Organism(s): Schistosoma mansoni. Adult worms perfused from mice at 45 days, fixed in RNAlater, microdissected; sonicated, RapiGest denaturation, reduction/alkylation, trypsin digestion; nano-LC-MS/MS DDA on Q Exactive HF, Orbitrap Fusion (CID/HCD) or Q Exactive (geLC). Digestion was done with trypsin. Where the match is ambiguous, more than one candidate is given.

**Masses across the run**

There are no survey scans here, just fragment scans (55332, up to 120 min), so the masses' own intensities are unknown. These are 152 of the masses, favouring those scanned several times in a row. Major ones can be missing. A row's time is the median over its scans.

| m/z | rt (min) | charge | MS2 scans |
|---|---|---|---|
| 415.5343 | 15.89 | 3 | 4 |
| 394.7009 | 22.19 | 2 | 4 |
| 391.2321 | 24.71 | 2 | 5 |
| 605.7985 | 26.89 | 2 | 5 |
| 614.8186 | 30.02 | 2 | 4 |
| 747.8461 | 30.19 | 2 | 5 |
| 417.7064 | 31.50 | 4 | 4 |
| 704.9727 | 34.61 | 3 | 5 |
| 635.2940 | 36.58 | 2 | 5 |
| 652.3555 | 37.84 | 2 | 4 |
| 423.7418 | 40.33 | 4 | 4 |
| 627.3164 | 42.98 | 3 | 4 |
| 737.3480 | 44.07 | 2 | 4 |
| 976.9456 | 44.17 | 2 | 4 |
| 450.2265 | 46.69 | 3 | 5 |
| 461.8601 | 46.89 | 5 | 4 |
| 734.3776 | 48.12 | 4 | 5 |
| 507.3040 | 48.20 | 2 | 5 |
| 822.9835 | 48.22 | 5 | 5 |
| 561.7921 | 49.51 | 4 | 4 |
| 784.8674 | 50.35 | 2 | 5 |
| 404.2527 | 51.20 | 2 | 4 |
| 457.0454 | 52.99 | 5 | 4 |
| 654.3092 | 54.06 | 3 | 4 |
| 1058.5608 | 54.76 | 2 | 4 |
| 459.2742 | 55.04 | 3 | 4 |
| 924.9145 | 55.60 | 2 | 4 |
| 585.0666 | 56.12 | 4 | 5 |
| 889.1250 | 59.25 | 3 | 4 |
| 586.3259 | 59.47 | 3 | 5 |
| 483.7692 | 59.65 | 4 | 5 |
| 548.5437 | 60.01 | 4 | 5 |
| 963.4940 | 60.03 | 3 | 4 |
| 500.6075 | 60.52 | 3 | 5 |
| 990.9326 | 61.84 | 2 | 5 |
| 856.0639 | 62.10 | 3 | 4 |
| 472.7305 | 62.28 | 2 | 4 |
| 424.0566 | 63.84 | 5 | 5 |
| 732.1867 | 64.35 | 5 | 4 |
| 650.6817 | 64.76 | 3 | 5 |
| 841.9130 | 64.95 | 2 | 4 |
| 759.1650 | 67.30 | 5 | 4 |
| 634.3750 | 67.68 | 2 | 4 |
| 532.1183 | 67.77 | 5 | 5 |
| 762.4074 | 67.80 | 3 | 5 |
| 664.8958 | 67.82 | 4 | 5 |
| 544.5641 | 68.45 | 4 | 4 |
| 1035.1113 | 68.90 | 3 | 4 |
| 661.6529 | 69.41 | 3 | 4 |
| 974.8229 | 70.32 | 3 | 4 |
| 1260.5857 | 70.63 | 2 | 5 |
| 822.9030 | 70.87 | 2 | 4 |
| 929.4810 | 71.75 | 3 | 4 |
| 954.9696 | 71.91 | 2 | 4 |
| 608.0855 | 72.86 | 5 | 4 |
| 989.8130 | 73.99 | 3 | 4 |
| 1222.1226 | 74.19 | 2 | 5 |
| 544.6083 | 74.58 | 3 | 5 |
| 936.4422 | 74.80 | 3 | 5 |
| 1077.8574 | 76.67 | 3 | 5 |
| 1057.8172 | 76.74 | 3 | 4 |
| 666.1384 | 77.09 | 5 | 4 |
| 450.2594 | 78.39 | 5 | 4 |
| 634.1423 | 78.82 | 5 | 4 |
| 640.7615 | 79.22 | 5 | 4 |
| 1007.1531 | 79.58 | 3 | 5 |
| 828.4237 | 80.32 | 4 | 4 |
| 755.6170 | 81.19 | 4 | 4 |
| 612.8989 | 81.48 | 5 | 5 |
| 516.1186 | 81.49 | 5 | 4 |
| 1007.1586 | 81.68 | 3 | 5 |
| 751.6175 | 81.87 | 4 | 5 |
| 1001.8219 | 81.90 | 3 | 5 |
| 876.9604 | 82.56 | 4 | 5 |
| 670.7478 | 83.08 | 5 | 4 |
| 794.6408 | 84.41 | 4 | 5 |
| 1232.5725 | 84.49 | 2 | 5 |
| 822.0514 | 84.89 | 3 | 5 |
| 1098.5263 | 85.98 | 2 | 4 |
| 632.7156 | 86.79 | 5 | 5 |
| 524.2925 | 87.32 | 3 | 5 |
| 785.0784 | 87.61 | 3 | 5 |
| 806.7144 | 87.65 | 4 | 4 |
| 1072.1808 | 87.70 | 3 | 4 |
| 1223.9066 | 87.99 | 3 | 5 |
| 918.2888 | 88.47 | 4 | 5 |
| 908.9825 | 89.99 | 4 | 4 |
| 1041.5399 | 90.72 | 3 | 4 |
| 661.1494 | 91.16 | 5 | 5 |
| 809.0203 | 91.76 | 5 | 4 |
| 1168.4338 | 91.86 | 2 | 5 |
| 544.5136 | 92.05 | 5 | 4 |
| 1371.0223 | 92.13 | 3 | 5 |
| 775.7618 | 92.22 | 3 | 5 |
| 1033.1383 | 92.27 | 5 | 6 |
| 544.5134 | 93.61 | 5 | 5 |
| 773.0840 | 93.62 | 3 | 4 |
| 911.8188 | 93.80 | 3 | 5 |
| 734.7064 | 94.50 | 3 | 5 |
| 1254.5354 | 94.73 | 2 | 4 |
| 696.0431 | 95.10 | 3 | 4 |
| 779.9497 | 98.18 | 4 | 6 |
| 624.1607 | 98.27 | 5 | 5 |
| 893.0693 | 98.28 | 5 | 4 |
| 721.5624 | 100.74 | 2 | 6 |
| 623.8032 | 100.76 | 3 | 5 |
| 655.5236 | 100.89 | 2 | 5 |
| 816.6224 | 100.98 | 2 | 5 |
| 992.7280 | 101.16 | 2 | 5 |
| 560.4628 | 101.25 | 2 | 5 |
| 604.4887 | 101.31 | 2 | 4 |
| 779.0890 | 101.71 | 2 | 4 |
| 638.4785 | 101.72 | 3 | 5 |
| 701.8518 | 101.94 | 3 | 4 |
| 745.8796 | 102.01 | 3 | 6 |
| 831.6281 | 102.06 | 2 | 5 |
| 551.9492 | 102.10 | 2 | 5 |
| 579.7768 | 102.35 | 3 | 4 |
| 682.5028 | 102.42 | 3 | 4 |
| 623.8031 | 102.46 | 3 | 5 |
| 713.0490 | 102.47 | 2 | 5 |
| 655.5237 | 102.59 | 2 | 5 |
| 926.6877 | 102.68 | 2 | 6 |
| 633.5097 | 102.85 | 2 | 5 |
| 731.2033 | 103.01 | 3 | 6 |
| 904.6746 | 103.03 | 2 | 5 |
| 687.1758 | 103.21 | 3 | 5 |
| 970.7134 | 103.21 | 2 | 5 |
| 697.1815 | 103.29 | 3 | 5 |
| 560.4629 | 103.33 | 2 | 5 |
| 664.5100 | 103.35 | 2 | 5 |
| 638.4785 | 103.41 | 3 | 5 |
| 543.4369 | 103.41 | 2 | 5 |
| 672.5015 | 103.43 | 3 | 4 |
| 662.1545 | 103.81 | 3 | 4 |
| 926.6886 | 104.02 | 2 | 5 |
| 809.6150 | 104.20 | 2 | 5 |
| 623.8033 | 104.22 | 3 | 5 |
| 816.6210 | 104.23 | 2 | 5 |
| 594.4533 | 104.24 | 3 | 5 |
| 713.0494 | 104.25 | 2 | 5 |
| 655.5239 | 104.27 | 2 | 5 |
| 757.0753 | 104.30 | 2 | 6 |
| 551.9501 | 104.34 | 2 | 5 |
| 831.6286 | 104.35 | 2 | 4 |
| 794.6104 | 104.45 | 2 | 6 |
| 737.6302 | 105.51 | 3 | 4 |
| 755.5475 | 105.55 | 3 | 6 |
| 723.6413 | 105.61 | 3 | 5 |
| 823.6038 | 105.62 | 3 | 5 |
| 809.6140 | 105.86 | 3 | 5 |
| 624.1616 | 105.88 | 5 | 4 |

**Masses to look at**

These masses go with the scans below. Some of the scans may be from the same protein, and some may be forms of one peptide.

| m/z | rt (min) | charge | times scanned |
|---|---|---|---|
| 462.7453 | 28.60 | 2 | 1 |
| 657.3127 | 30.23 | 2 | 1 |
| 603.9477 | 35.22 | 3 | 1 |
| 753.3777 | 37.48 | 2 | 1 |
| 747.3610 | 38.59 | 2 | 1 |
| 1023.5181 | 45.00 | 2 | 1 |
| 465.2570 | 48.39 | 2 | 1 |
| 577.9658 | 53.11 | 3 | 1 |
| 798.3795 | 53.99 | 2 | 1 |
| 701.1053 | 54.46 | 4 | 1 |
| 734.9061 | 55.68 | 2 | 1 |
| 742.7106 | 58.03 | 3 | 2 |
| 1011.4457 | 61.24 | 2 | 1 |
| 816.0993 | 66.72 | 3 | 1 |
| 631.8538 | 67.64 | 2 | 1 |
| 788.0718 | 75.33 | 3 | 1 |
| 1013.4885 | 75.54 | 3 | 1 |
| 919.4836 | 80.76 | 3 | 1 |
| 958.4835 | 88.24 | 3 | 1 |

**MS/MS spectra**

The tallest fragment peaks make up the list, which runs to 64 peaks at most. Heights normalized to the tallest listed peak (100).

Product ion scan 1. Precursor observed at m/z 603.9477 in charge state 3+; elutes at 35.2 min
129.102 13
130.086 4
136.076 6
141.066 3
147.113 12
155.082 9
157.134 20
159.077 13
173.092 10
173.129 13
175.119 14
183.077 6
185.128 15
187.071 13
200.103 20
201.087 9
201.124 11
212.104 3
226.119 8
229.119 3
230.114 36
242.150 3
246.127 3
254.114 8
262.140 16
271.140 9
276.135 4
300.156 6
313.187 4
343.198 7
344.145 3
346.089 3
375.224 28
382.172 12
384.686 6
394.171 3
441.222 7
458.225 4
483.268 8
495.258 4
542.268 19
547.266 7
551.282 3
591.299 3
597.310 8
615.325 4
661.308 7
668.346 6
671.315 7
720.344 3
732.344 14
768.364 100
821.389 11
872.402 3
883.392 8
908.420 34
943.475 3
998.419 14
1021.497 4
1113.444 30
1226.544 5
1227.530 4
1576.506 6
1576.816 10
Assignments: {"173.092": "a2", "175.119": "y1", "183.077": "b2-18", "201.087": "b2", "254.114": "b3-18", "271.140": "int AAQ", "313.187": "int AQL", "344.145": "int LDD", "346.089": "int DDD", "382.172": "b4-18", "384.686": "y6^2", "441.222": "y3", "495.258": "b5-18", "542.268": "y4", "671.315": "y5", "768.364": "y6", "883.392": "y7", "998.419": "y8", "1113.444": "y9"}
Best candidate: EAAQLALDDDPETHER, 0.99
From: Putative atp-dependent transporter (G4VB63)
Probable second peptide in the scan: DALSTEDESLK, 2+, precursor 604.29. Ions: y1 147.113, b2 187.071, b3 300.156, y5 591.299, y6 720.344, y7 821.389, y8 908.420

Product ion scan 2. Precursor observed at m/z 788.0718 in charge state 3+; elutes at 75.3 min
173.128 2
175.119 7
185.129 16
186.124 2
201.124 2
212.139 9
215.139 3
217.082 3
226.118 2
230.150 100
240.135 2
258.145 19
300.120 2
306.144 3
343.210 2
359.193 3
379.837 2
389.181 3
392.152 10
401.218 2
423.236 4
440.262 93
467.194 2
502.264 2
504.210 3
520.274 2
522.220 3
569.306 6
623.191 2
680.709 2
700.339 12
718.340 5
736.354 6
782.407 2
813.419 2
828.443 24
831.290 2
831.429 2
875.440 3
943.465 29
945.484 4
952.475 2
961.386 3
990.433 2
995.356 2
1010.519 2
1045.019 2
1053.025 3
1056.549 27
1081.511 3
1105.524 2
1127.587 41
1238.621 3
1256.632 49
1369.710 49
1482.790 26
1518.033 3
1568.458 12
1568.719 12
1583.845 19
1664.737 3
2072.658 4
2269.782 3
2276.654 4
Assignments: no ion series assigned
Best candidate: no peptide assigned

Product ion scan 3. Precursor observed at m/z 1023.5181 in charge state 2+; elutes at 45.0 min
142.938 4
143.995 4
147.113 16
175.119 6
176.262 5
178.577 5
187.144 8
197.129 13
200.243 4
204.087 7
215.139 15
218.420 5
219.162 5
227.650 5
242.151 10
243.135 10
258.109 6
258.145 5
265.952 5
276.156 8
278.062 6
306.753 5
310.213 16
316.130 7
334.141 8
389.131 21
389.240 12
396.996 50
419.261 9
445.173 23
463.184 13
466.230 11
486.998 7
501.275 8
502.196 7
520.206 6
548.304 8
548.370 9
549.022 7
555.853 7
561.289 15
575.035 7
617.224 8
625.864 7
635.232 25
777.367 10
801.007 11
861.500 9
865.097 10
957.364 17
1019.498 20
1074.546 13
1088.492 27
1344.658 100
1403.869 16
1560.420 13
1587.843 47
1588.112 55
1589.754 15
Assignments: no ion series assigned
Best candidate: no peptide assigned

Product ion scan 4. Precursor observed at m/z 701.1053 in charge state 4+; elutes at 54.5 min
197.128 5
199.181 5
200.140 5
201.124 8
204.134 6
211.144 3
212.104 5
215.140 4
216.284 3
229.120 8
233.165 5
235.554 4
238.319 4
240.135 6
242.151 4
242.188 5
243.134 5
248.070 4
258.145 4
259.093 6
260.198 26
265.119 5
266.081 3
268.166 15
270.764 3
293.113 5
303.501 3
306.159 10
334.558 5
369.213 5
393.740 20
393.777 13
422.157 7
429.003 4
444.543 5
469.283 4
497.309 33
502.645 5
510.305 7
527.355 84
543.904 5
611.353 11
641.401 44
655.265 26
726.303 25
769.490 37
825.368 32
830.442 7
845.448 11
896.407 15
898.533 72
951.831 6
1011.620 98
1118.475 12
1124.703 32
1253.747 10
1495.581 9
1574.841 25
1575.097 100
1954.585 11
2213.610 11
Assignments: {"212.104": "int NP", "215.140": "int EI-28", "240.135": "int EK-18", "242.151": "int AAV", "242.188": "y2-18", "243.134": "int EI", "248.070": "int C[Carbamidomethyl]S", "258.145": "int EK", "259.093": "int EE", "260.198": "y2", "265.119": "int YE-28", "268.166": "int PGI", "293.113": "int YE", "422.157": "int YEE", "497.309": "y9-18^2", "527.355": "y5", "641.401": "y6", "769.490": "y7", "898.533": "y8", "1011.620": "y9", "1124.703": "y10", "1253.747": "y11"}
Best candidate: IAAQC[Carbamidomethyl]SHAAVSC[Carbamidomethyl]YEEIIEKNPGILK, 0.90
From: peptidyl-tRNA hydrolase (G4VFP2)

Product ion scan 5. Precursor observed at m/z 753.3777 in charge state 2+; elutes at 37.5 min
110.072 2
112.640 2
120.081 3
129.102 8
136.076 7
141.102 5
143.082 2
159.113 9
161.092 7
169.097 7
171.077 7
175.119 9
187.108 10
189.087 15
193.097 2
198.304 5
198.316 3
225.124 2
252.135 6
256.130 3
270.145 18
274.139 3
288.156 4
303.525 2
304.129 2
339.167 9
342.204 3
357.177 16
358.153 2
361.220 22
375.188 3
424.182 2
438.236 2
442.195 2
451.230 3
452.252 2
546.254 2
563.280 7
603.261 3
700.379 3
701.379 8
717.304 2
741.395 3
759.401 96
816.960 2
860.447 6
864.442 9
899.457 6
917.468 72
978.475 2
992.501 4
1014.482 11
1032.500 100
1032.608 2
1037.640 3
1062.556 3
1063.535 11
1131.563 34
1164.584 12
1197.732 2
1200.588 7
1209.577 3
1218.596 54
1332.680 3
Assignments: {"159.113": "int SV-28", "161.092": "a2", "169.097": "int SV-18", "171.077": "b2-18", "175.119": "y1", "187.108": "int SV", "189.087": "b2", "256.130": "int GTP", "270.145": "b3-18", "274.139": "int SVS", "288.156": "b3", "357.177": "b4-18", "361.220": "y3", "375.188": "b4", "546.254": "y5-17", "563.280": "y5", "741.395": "y7-18", "759.401": "y7", "860.447": "y8", "899.457": "y9-18", "917.468": "y9", "1014.482": "y10-18", "1032.500": "y10", "1131.563": "y11", "1200.588": "y12-18", "1218.596": "y12"}
Best candidate: TSVSVDGTPVSDSVR, 0.99
From: Endoplasmic reticulum-Golgi intermediate compartment protein 3 (A0A3Q0KET4)

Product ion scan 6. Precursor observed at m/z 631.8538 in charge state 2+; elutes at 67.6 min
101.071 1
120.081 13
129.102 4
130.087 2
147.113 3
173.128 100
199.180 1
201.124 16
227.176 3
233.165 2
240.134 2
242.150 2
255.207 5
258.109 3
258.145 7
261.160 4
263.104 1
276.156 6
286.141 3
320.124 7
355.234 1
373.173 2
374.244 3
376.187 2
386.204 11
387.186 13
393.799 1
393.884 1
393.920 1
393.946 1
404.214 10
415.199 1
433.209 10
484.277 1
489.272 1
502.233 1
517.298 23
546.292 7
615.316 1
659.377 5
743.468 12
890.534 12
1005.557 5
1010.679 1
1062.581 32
Assignments: {"101.071": "immonium Q", "120.081": "immonium F", "129.102": "y1-18", "130.087": "y1-17", "147.113": "y1", "173.128": "a2", "199.180": "int LL-28", "201.124": "b2", "227.176": "int LL", "233.165": "int FL-28", "240.134": "b3-18", "242.150": "int LQ", "258.109": "int QE", "258.145": "b3", "261.160": "int FL", "263.104": "int DF", "276.156": "y2", "286.141": "int LGD", "320.124": "int GDF", "355.234": "int LLQ", "373.173": "b4", "374.244": "int FLL", "376.187": "int DFL", "386.204": "y3-18", "387.186": "y3-17", "404.214": "y3", "433.209": "int LGDF", "484.277": "int LLQE", "489.272": "int DFLL", "502.233": "b5-18", "517.298": "y4", "615.316": "b6-18", "743.468": "y6", "890.534": "y7", "1005.557": "y8", "1062.581": "y9"}
Best candidate: SLGDFLLLQEK, 0.99
From: 26S proteasome subunit S9, putative (A0A3Q0KGQ2)

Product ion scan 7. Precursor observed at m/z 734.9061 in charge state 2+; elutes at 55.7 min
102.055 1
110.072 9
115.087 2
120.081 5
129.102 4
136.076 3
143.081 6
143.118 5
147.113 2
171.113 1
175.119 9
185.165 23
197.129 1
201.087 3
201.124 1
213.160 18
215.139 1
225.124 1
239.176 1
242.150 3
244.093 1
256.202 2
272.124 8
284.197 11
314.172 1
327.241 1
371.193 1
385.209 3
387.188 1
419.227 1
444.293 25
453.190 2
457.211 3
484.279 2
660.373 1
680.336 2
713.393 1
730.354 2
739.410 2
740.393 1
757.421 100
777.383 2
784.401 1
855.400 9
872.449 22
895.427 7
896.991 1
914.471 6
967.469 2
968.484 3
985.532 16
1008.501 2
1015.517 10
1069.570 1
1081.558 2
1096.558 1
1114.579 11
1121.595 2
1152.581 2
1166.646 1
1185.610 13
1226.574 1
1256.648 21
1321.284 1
Assignments: {"102.055": "immonium E", "115.087": "int AA-28", "143.081": "int AA", "143.118": "int VA-28", "171.113": "int VA", "175.119": "y1", "185.165": "a2", "201.087": "int AE", "213.160": "b2", "242.150": "int VAA", "256.202": "a3", "272.124": "int AAE", "284.197": "b3", "314.172": "int AEL", "371.193": "int VAAE", "385.209": "int AAEL", "387.188": "int TDGL", "444.293": "y4", "484.279": "b5", "660.373": "y6", "739.410": "y7-18", "740.393": "y7-17", "757.421": "y7", "872.449": "y8", "985.532": "y9", "1096.558": "y10-18", "1114.579": "y10", "1185.610": "y11", "1256.648": "y12"}
Best candidate: LVAAELDPTDGLVR, 0.99
From: Putative atp-dependent transporter (G4VB63)

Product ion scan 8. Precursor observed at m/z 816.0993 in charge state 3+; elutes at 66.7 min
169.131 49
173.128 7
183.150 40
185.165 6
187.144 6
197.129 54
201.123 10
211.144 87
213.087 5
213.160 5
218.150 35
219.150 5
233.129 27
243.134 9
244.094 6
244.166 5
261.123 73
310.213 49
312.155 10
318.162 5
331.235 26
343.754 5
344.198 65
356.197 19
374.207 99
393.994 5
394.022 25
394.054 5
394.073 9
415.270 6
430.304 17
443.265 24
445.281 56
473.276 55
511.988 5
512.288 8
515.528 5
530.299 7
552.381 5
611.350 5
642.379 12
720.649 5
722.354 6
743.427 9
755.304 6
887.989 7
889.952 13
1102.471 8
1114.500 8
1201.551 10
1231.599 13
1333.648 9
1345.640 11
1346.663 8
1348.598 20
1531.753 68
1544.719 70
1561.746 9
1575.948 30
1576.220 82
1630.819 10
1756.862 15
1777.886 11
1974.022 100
Assignments: {"201.123": "y2-17", "218.150": "y2", "233.129": "a2", "261.123": "b2", "310.213": "int PLV", "312.155": "int PDV", "331.235": "y3", "344.198": "int PVF", "356.197": "b3-18", "374.207": "b3", "430.304": "y4", "443.265": "int VPVF", "445.281": "a4", "473.276": "b4", "530.299": "int PVFVS", "642.379": "y6", "743.427": "y7", "1345.640": "y12", "1531.753": "y14", "1630.819": "y15", "1777.886": "y16", "1974.022": "y18"}
Best candidate: YPLVPVFVSVDSERDTPDVLAK, 0.99
From: Sco1-related (A0A3Q0KE99)

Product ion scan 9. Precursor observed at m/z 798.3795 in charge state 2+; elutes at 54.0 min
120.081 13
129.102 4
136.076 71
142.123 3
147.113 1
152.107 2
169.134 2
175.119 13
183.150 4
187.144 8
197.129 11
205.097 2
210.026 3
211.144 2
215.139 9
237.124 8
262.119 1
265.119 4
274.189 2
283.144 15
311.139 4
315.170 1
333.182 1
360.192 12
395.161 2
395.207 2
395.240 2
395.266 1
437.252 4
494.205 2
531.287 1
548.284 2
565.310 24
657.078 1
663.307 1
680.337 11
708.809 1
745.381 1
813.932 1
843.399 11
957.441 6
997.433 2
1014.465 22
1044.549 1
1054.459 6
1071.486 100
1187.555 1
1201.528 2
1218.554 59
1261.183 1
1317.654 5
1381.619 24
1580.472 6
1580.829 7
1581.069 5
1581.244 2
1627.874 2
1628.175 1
Assignments: {"120.081": "immonium F", "136.076": "immonium Y", "175.119": "y1", "187.144": "a2", "197.129": "b2-18", "205.097": "int FG", "215.139": "b2", "237.124": "int TY-28", "262.119": "int FGG", "265.119": "int TY", "274.189": "y2", "283.144": "int YF-28", "311.139": "int YF", "360.192": "b3-18", "437.252": "y3", "548.284": "y4-17", "565.310": "y4", "663.307": "y5-17", "680.337": "y5", "843.399": "y6", "957.441": "y7", "997.433": "y8-17", "1014.465": "y8", "1054.459": "y9-17", "1071.486": "y9", "1201.528": "y10-17", "1218.554": "y10", "1381.619": "y11"}
Best candidate: LTYFGGNYDQYVR, 0.99
From: Putative atp-dependent transporter (G4VB63)

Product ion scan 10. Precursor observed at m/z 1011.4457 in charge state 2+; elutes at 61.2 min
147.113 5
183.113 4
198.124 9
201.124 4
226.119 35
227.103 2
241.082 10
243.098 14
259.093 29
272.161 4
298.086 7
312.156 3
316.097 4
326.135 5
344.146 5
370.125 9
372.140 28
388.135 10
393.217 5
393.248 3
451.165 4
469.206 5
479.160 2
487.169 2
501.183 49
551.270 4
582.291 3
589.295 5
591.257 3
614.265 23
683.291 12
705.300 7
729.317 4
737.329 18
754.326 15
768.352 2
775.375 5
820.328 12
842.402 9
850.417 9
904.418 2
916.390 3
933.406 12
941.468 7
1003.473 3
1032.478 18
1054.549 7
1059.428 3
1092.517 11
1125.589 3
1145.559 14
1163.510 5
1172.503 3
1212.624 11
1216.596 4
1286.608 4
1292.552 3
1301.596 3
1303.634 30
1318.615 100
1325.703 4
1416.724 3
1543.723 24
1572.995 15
Assignments: {"147.113": "y1", "201.124": "a2", "326.135": "b3-18", "344.146": "b3", "589.295": "y5", "775.375": "y6", "904.418": "y7", "1003.473": "y8", "1163.510": "y9", "1292.552": "y10"}
Best candidate: EVDLC[Carbamidomethyl]LEC[Carbamidomethyl]VEWANQEK, 0.90
From: 26S proteasome subunit S9, putative (A0A3Q0KGQ2)

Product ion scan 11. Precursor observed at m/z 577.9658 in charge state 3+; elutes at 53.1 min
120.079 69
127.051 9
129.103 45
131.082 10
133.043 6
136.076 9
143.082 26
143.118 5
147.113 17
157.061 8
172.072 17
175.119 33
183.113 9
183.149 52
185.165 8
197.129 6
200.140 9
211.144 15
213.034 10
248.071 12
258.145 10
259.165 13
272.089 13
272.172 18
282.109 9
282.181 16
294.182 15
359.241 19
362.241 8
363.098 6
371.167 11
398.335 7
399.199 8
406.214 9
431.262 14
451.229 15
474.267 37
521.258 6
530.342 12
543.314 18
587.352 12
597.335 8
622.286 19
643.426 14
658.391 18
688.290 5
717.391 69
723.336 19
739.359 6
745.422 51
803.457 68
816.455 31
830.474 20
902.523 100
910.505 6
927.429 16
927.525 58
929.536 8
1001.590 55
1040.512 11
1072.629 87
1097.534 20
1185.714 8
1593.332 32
Assignments: {"120.079": "immonium F", "129.103": "y1-18", "143.082": "b2", "147.113": "y1", "258.145": "y2-17", "406.214": "y3", "622.286": "y5", "723.336": "y6", "927.429": "y8", "1040.512": "y9", "1097.534": "y10"}
Best candidate: AAELLHGLGFTSEMQK, 0.98
From: Putative atp-dependent transporter (G4VB63)
Probable second peptide in the scan: SC[Carbamidomethyl]DSPIAVVC[Carbamidomethyl]LINKR, 3+, precursor 577.97. Ions: y1 175.119, b2 248.071, b3 363.098, y4 530.342, y5 643.426, y6 803.457, y7 902.523, y8 1001.590, y9 1072.629, y10 1185.714

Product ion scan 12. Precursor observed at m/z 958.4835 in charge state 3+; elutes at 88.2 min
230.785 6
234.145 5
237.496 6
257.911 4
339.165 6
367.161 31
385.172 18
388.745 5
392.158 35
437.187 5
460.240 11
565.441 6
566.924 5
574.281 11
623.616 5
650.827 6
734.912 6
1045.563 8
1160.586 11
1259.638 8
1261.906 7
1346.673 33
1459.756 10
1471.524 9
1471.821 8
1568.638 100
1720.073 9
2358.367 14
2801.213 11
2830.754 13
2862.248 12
Assignments: {"339.165": "b4-17", "1259.638": "b13", "1346.673": "b14"}
Best candidate: GAINSLIDTPGGYSVLQKNSETRHC[Carbamidomethyl]R, 0.40
From: IRS-type PTB domain-containing protein (A0A3Q0KR16), if the peptide is right

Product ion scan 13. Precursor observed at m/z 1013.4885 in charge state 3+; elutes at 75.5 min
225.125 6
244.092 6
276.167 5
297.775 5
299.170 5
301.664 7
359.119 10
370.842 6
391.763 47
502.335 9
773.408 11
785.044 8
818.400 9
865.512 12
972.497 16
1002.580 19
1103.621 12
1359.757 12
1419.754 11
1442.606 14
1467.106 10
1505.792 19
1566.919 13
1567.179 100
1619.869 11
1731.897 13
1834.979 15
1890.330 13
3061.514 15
Assignments: {"276.167": "y2", "359.119": "int NED", "502.335": "y4", "865.512": "y7", "1002.580": "y8", "1103.621": "y9", "1505.792": "y13", "1834.979": "y16"}
Best candidate: AVVNEDNFDAESELSSDLTHSYLLLTR, 0.90
From: Putative cleavage and polyadenylation specificity factor cpsf (G4VC18)

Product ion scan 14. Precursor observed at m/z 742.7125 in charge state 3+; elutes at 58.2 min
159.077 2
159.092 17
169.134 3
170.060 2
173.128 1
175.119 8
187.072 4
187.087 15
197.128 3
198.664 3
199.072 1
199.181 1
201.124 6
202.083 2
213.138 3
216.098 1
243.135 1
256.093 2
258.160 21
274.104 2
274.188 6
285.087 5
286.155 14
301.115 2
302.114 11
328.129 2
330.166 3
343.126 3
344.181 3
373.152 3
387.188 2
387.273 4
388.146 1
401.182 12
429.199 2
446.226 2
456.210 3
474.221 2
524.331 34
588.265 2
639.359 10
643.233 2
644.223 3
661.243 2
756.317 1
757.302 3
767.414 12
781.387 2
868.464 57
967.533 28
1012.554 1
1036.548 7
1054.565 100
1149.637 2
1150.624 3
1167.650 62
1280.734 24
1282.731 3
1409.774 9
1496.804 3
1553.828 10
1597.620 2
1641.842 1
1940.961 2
Assignments: {"159.077": "int DA-28", "159.092": "immonium W", "173.128": "int LS-28", "175.119": "y1", "187.072": "int DA", "201.124": "int LS", "202.083": "int NS", "243.135": "int EL", "256.093": "int GSE-18", "258.160": "a2", "274.104": "int GSE", "274.188": "y2", "286.155": "b2", "301.115": "int DAN", "302.114": "int WD", "330.166": "int SEL", "373.152": "int WDA", "387.188": "int GSEL", "387.273": "y3", "388.146": "int DANS", "401.182": "b3", "524.331": "y4", "639.359": "y5", "767.414": "y6", "868.464": "y7", "967.533": "y8", "1036.548": "y9-18", "1054.565": "y9", "1149.637": "y10-18", "1150.624": "y10-17", "1167.650": "y10", "1280.734": "y11", "1409.774": "y12", "1496.804": "y13", "1553.828": "y14", "1940.961": "y18"}
Best candidate: VWDANSGSELLSVTQDHIVR, 0.99
From: Serine-threonine kinase receptor-associated protein (C4QMI1)

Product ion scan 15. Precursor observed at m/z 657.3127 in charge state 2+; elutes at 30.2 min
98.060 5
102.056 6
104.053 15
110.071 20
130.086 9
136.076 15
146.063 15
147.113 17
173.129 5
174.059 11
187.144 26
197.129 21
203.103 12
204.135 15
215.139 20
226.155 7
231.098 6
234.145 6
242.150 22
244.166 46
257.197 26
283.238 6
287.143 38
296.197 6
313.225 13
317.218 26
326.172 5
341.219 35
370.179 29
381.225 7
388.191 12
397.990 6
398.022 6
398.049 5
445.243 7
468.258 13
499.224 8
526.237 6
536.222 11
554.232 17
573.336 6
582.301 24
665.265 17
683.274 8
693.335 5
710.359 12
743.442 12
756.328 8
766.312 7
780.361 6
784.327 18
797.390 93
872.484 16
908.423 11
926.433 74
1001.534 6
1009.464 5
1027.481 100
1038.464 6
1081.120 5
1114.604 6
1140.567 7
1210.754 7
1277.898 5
Assignments: {"102.056": "immonium E", "104.053": "immonium M", "110.071": "immonium H", "130.086": "y1-17", "146.063": "a1", "147.113": "y1", "174.059": "b1", "187.144": "int LT-28", "197.129": "int LT-18", "203.103": "int TE-28", "215.139": "int LT", "226.155": "y2-18", "231.098": "int TE", "244.166": "y2", "287.143": "b2", "370.179": "b3-18", "381.225": "y3", "388.191": "b3", "468.258": "y4", "499.224": "b4-18", "582.301": "y5", "693.335": "y6-17", "710.359": "y6", "780.361": "y7-17", "797.390": "y7", "908.423": "y8-18", "926.433": "y8", "1009.464": "y9-18", "1027.481": "y9", "1140.567": "y10"}
Best candidate: [Acetyl]-MLTESQNSHPK, 0.99
From: 26S proteasome subunit S9, putative (A0A3Q0KGQ2)

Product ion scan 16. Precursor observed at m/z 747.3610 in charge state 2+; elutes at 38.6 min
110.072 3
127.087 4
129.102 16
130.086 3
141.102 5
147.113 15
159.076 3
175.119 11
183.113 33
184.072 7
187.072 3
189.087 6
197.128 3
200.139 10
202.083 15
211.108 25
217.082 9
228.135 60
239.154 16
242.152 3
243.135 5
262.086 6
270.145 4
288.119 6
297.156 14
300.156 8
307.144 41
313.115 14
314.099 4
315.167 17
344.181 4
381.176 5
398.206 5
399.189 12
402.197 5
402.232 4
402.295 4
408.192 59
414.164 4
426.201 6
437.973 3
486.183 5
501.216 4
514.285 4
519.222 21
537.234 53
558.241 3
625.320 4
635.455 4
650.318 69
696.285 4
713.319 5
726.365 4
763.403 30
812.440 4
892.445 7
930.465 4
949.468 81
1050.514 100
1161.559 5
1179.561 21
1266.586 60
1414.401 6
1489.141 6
Assignments: {"129.102": "y1-18", "130.086": "y1-17", "147.113": "y1", "159.076": "int TG", "184.072": "int NS-18", "187.072": "int GE", "189.087": "int SE-28", "200.139": "a2", "202.083": "int NS", "211.108": "b2-17", "217.082": "int SE", "228.135": "b2", "243.135": "int EI", "262.086": "int TC[Carbamidomethyl]", "288.119": "int ETG", "297.156": "b3-18", "300.156": "int GEI", "307.144": "y2", "315.167": "b3", "344.181": "int LET", "408.192": "y3", "426.201": "b4-18", "519.222": "y4-18", "537.234": "y4", "650.318": "y5", "763.403": "y6", "892.445": "y7", "949.468": "y8", "1050.514": "y9", "1179.561": "y10", "1266.586": "y11"}
Best candidate: LNSETGEILETC[Carbamidomethyl]K, 0.99
From: Serine-threonine kinase receptor-associated protein (C4QMI1)

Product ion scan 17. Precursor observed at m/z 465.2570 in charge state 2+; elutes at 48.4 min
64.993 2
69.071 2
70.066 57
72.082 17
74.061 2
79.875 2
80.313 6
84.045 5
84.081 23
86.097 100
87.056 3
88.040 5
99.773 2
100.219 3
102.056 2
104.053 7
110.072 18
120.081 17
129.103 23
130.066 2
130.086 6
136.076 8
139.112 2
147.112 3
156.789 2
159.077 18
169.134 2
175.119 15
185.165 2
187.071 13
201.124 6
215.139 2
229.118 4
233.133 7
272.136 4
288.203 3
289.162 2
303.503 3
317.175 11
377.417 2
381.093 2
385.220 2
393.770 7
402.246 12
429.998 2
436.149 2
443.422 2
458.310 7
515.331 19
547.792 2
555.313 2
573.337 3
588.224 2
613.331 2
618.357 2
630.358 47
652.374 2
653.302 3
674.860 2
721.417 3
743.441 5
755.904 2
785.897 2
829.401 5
Assignments: {"86.097": "immonium L/I", "87.056": "immonium N", "88.040": "a1", "159.077": "a2", "175.119": "y1", "187.071": "b2", "201.124": "int LD-28", "229.118": "int LD", "272.136": "y2-17", "289.162": "y2", "385.220": "y3-17", "402.246": "y3", "515.331": "y4", "613.331": "y5-17", "630.358": "y5", "743.441": "y6"}
Best candidate: DALDIINR, 0.99
From: Protein farnesyltransferase subunit beta (A0A5K4FCZ0)

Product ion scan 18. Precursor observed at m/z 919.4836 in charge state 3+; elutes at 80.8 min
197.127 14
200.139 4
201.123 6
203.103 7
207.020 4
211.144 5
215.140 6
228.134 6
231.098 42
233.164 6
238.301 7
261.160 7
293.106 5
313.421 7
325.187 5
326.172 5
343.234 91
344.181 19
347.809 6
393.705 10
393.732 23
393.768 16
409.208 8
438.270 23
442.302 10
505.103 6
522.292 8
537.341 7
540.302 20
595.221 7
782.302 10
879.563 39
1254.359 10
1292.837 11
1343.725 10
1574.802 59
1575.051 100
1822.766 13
Assignments: {"197.127": "int VP", "200.139": "int IN-28", "203.103": "a2", "211.144": "int PI", "215.140": "int LT", "228.134": "int IN", "231.098": "b2", "325.187": "int PIN", "326.172": "b3-18", "343.234": "y3", "344.181": "b3", "438.270": "int PINL", "442.302": "y4", "537.341": "int PINLV", "540.302": "b5-18", "879.563": "y8"}
Best candidate: TELLTLIDATTADSETSDPINLVPVK, 0.60
From: Putative beclin (A0A3Q0KFL0), if the peptide is right

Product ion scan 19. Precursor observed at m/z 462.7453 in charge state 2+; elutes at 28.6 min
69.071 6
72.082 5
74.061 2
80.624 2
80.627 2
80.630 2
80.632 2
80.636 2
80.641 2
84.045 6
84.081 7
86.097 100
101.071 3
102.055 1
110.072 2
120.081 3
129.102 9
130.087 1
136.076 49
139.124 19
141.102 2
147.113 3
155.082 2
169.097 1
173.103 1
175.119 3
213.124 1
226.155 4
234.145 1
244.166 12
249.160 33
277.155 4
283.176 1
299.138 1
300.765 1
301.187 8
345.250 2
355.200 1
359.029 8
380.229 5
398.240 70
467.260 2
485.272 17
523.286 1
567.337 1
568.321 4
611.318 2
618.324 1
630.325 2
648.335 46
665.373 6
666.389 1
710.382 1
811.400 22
Assignments: {"84.081": "immonium K-17", "86.097": "immonium L/I", "129.102": "y1-18", "130.087": "y1-17", "136.076": "immonium Y", "147.113": "y1", "155.082": "int PG", "226.155": "y2-18", "244.166": "y2", "249.160": "a2", "277.155": "b2", "283.176": "y3-18", "301.187": "y3", "380.229": "y4-18", "398.240": "y4", "467.260": "y5-18", "485.272": "y5", "630.325": "y6-18", "648.335": "y6", "811.400": "y7"}
Best candidate: IYYSPGPK, 0.99
From: Sco1-related (A0A3Q0KE99)

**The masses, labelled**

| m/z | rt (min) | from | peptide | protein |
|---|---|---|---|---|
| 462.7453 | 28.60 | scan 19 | IYYSPGPK | Sco1-related (A0A3Q0KE99) |
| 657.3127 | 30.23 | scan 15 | [Acetyl]-MLTESQNSHPK | 26S proteasome subunit S9, putative (A0A3Q0KGQ2) |
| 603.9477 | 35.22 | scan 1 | EAAQLALDDDPETHER | Putative atp-dependent transporter (G4VB63) |
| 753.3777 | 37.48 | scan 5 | TSVSVDGTPVSDSVR | Endoplasmic reticulum-Golgi intermediate compartment protein 3 (A0A3Q0KET4) |
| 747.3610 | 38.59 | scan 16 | LNSETGEILETC[Carbamidomethyl]K | Serine-threonine kinase receptor-associated protein (C4QMI1) |
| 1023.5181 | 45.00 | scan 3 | not assigned | - |
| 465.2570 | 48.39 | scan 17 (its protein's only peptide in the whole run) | DALDIINR | Protein farnesyltransferase subunit beta (A0A5K4FCZ0) (rests on one peptide) |
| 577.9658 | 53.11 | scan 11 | AAELLHGLGFTSEMQK | Putative atp-dependent transporter (G4VB63) |
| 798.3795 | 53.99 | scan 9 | LTYFGGNYDQYVR | Putative atp-dependent transporter (G4VB63) |
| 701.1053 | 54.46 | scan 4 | IAAQC[Carbamidomethyl]SHAAVSC[Carbamidomethyl]YEEIIEKNPGILK | peptidyl-tRNA hydrolase (G4VFP2) |
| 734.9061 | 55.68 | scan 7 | LVAAELDPTDGLVR | Putative atp-dependent transporter (G4VB63) |
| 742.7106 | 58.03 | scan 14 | VWDANSGSELLSVTQDHIVR | Serine-threonine kinase receptor-associated protein (C4QMI1) |
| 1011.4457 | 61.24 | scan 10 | EVDLC[Carbamidomethyl]LEC[Carbamidomethyl]VEWANQEK | 26S proteasome subunit S9, putative (A0A3Q0KGQ2) |
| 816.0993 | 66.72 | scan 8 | YPLVPVFVSVDSERDTPDVLAK | Sco1-related (A0A3Q0KE99) |
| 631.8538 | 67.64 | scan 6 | SLGDFLLLQEK | 26S proteasome subunit S9, putative (A0A3Q0KGQ2) |
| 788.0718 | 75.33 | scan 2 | not assigned | - |
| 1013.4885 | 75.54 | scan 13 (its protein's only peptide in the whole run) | AVVNEDNFDAESELSSDLTHSYLLLTR | Putative cleavage and polyadenylation specificity factor cpsf (G4VC18) (rests on one peptide) |
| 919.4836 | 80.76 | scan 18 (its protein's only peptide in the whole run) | TELLTLIDATTADSETSDPINLVPVK (uncertain) | Putative beclin (A0A3Q0KFL0), if the peptide is right (rests on one peptide) |
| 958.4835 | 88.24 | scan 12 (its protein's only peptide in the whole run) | GAINSLIDTPGGYSVLQKNSETRHC[Carbamidomethyl]R (only a guess) | IRS-type PTB domain-containing protein (A0A3Q0KR16), if the peptide is right (rests on one peptide) |

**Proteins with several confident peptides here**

- Scans 1, 7, 9 and 11: 4 peptides of Putative atp-dependent transporter (G4VB63). These scans cover residues 203-218, 238-253, 333-345 and 472-485 of its 644 residues.
- Scans 6, 10 and 15: 3 peptides of 26S proteasome subunit S9, putative (A0A3Q0KGQ2). These scans cover residues 1-11, 99-114 and 291-301 of its 415 residues.
- Scans 8 and 19: 2 peptides of Sco1-related (A0A3Q0KE99). These scans cover residues 126-147 and 175-182 of its 231 residues.
- Scans 14 and 16: 2 peptides of Serine-threonine kinase receptor-associated protein (C4QMI1). These scans cover residues 87-106 and 273-285 of its 366 residues.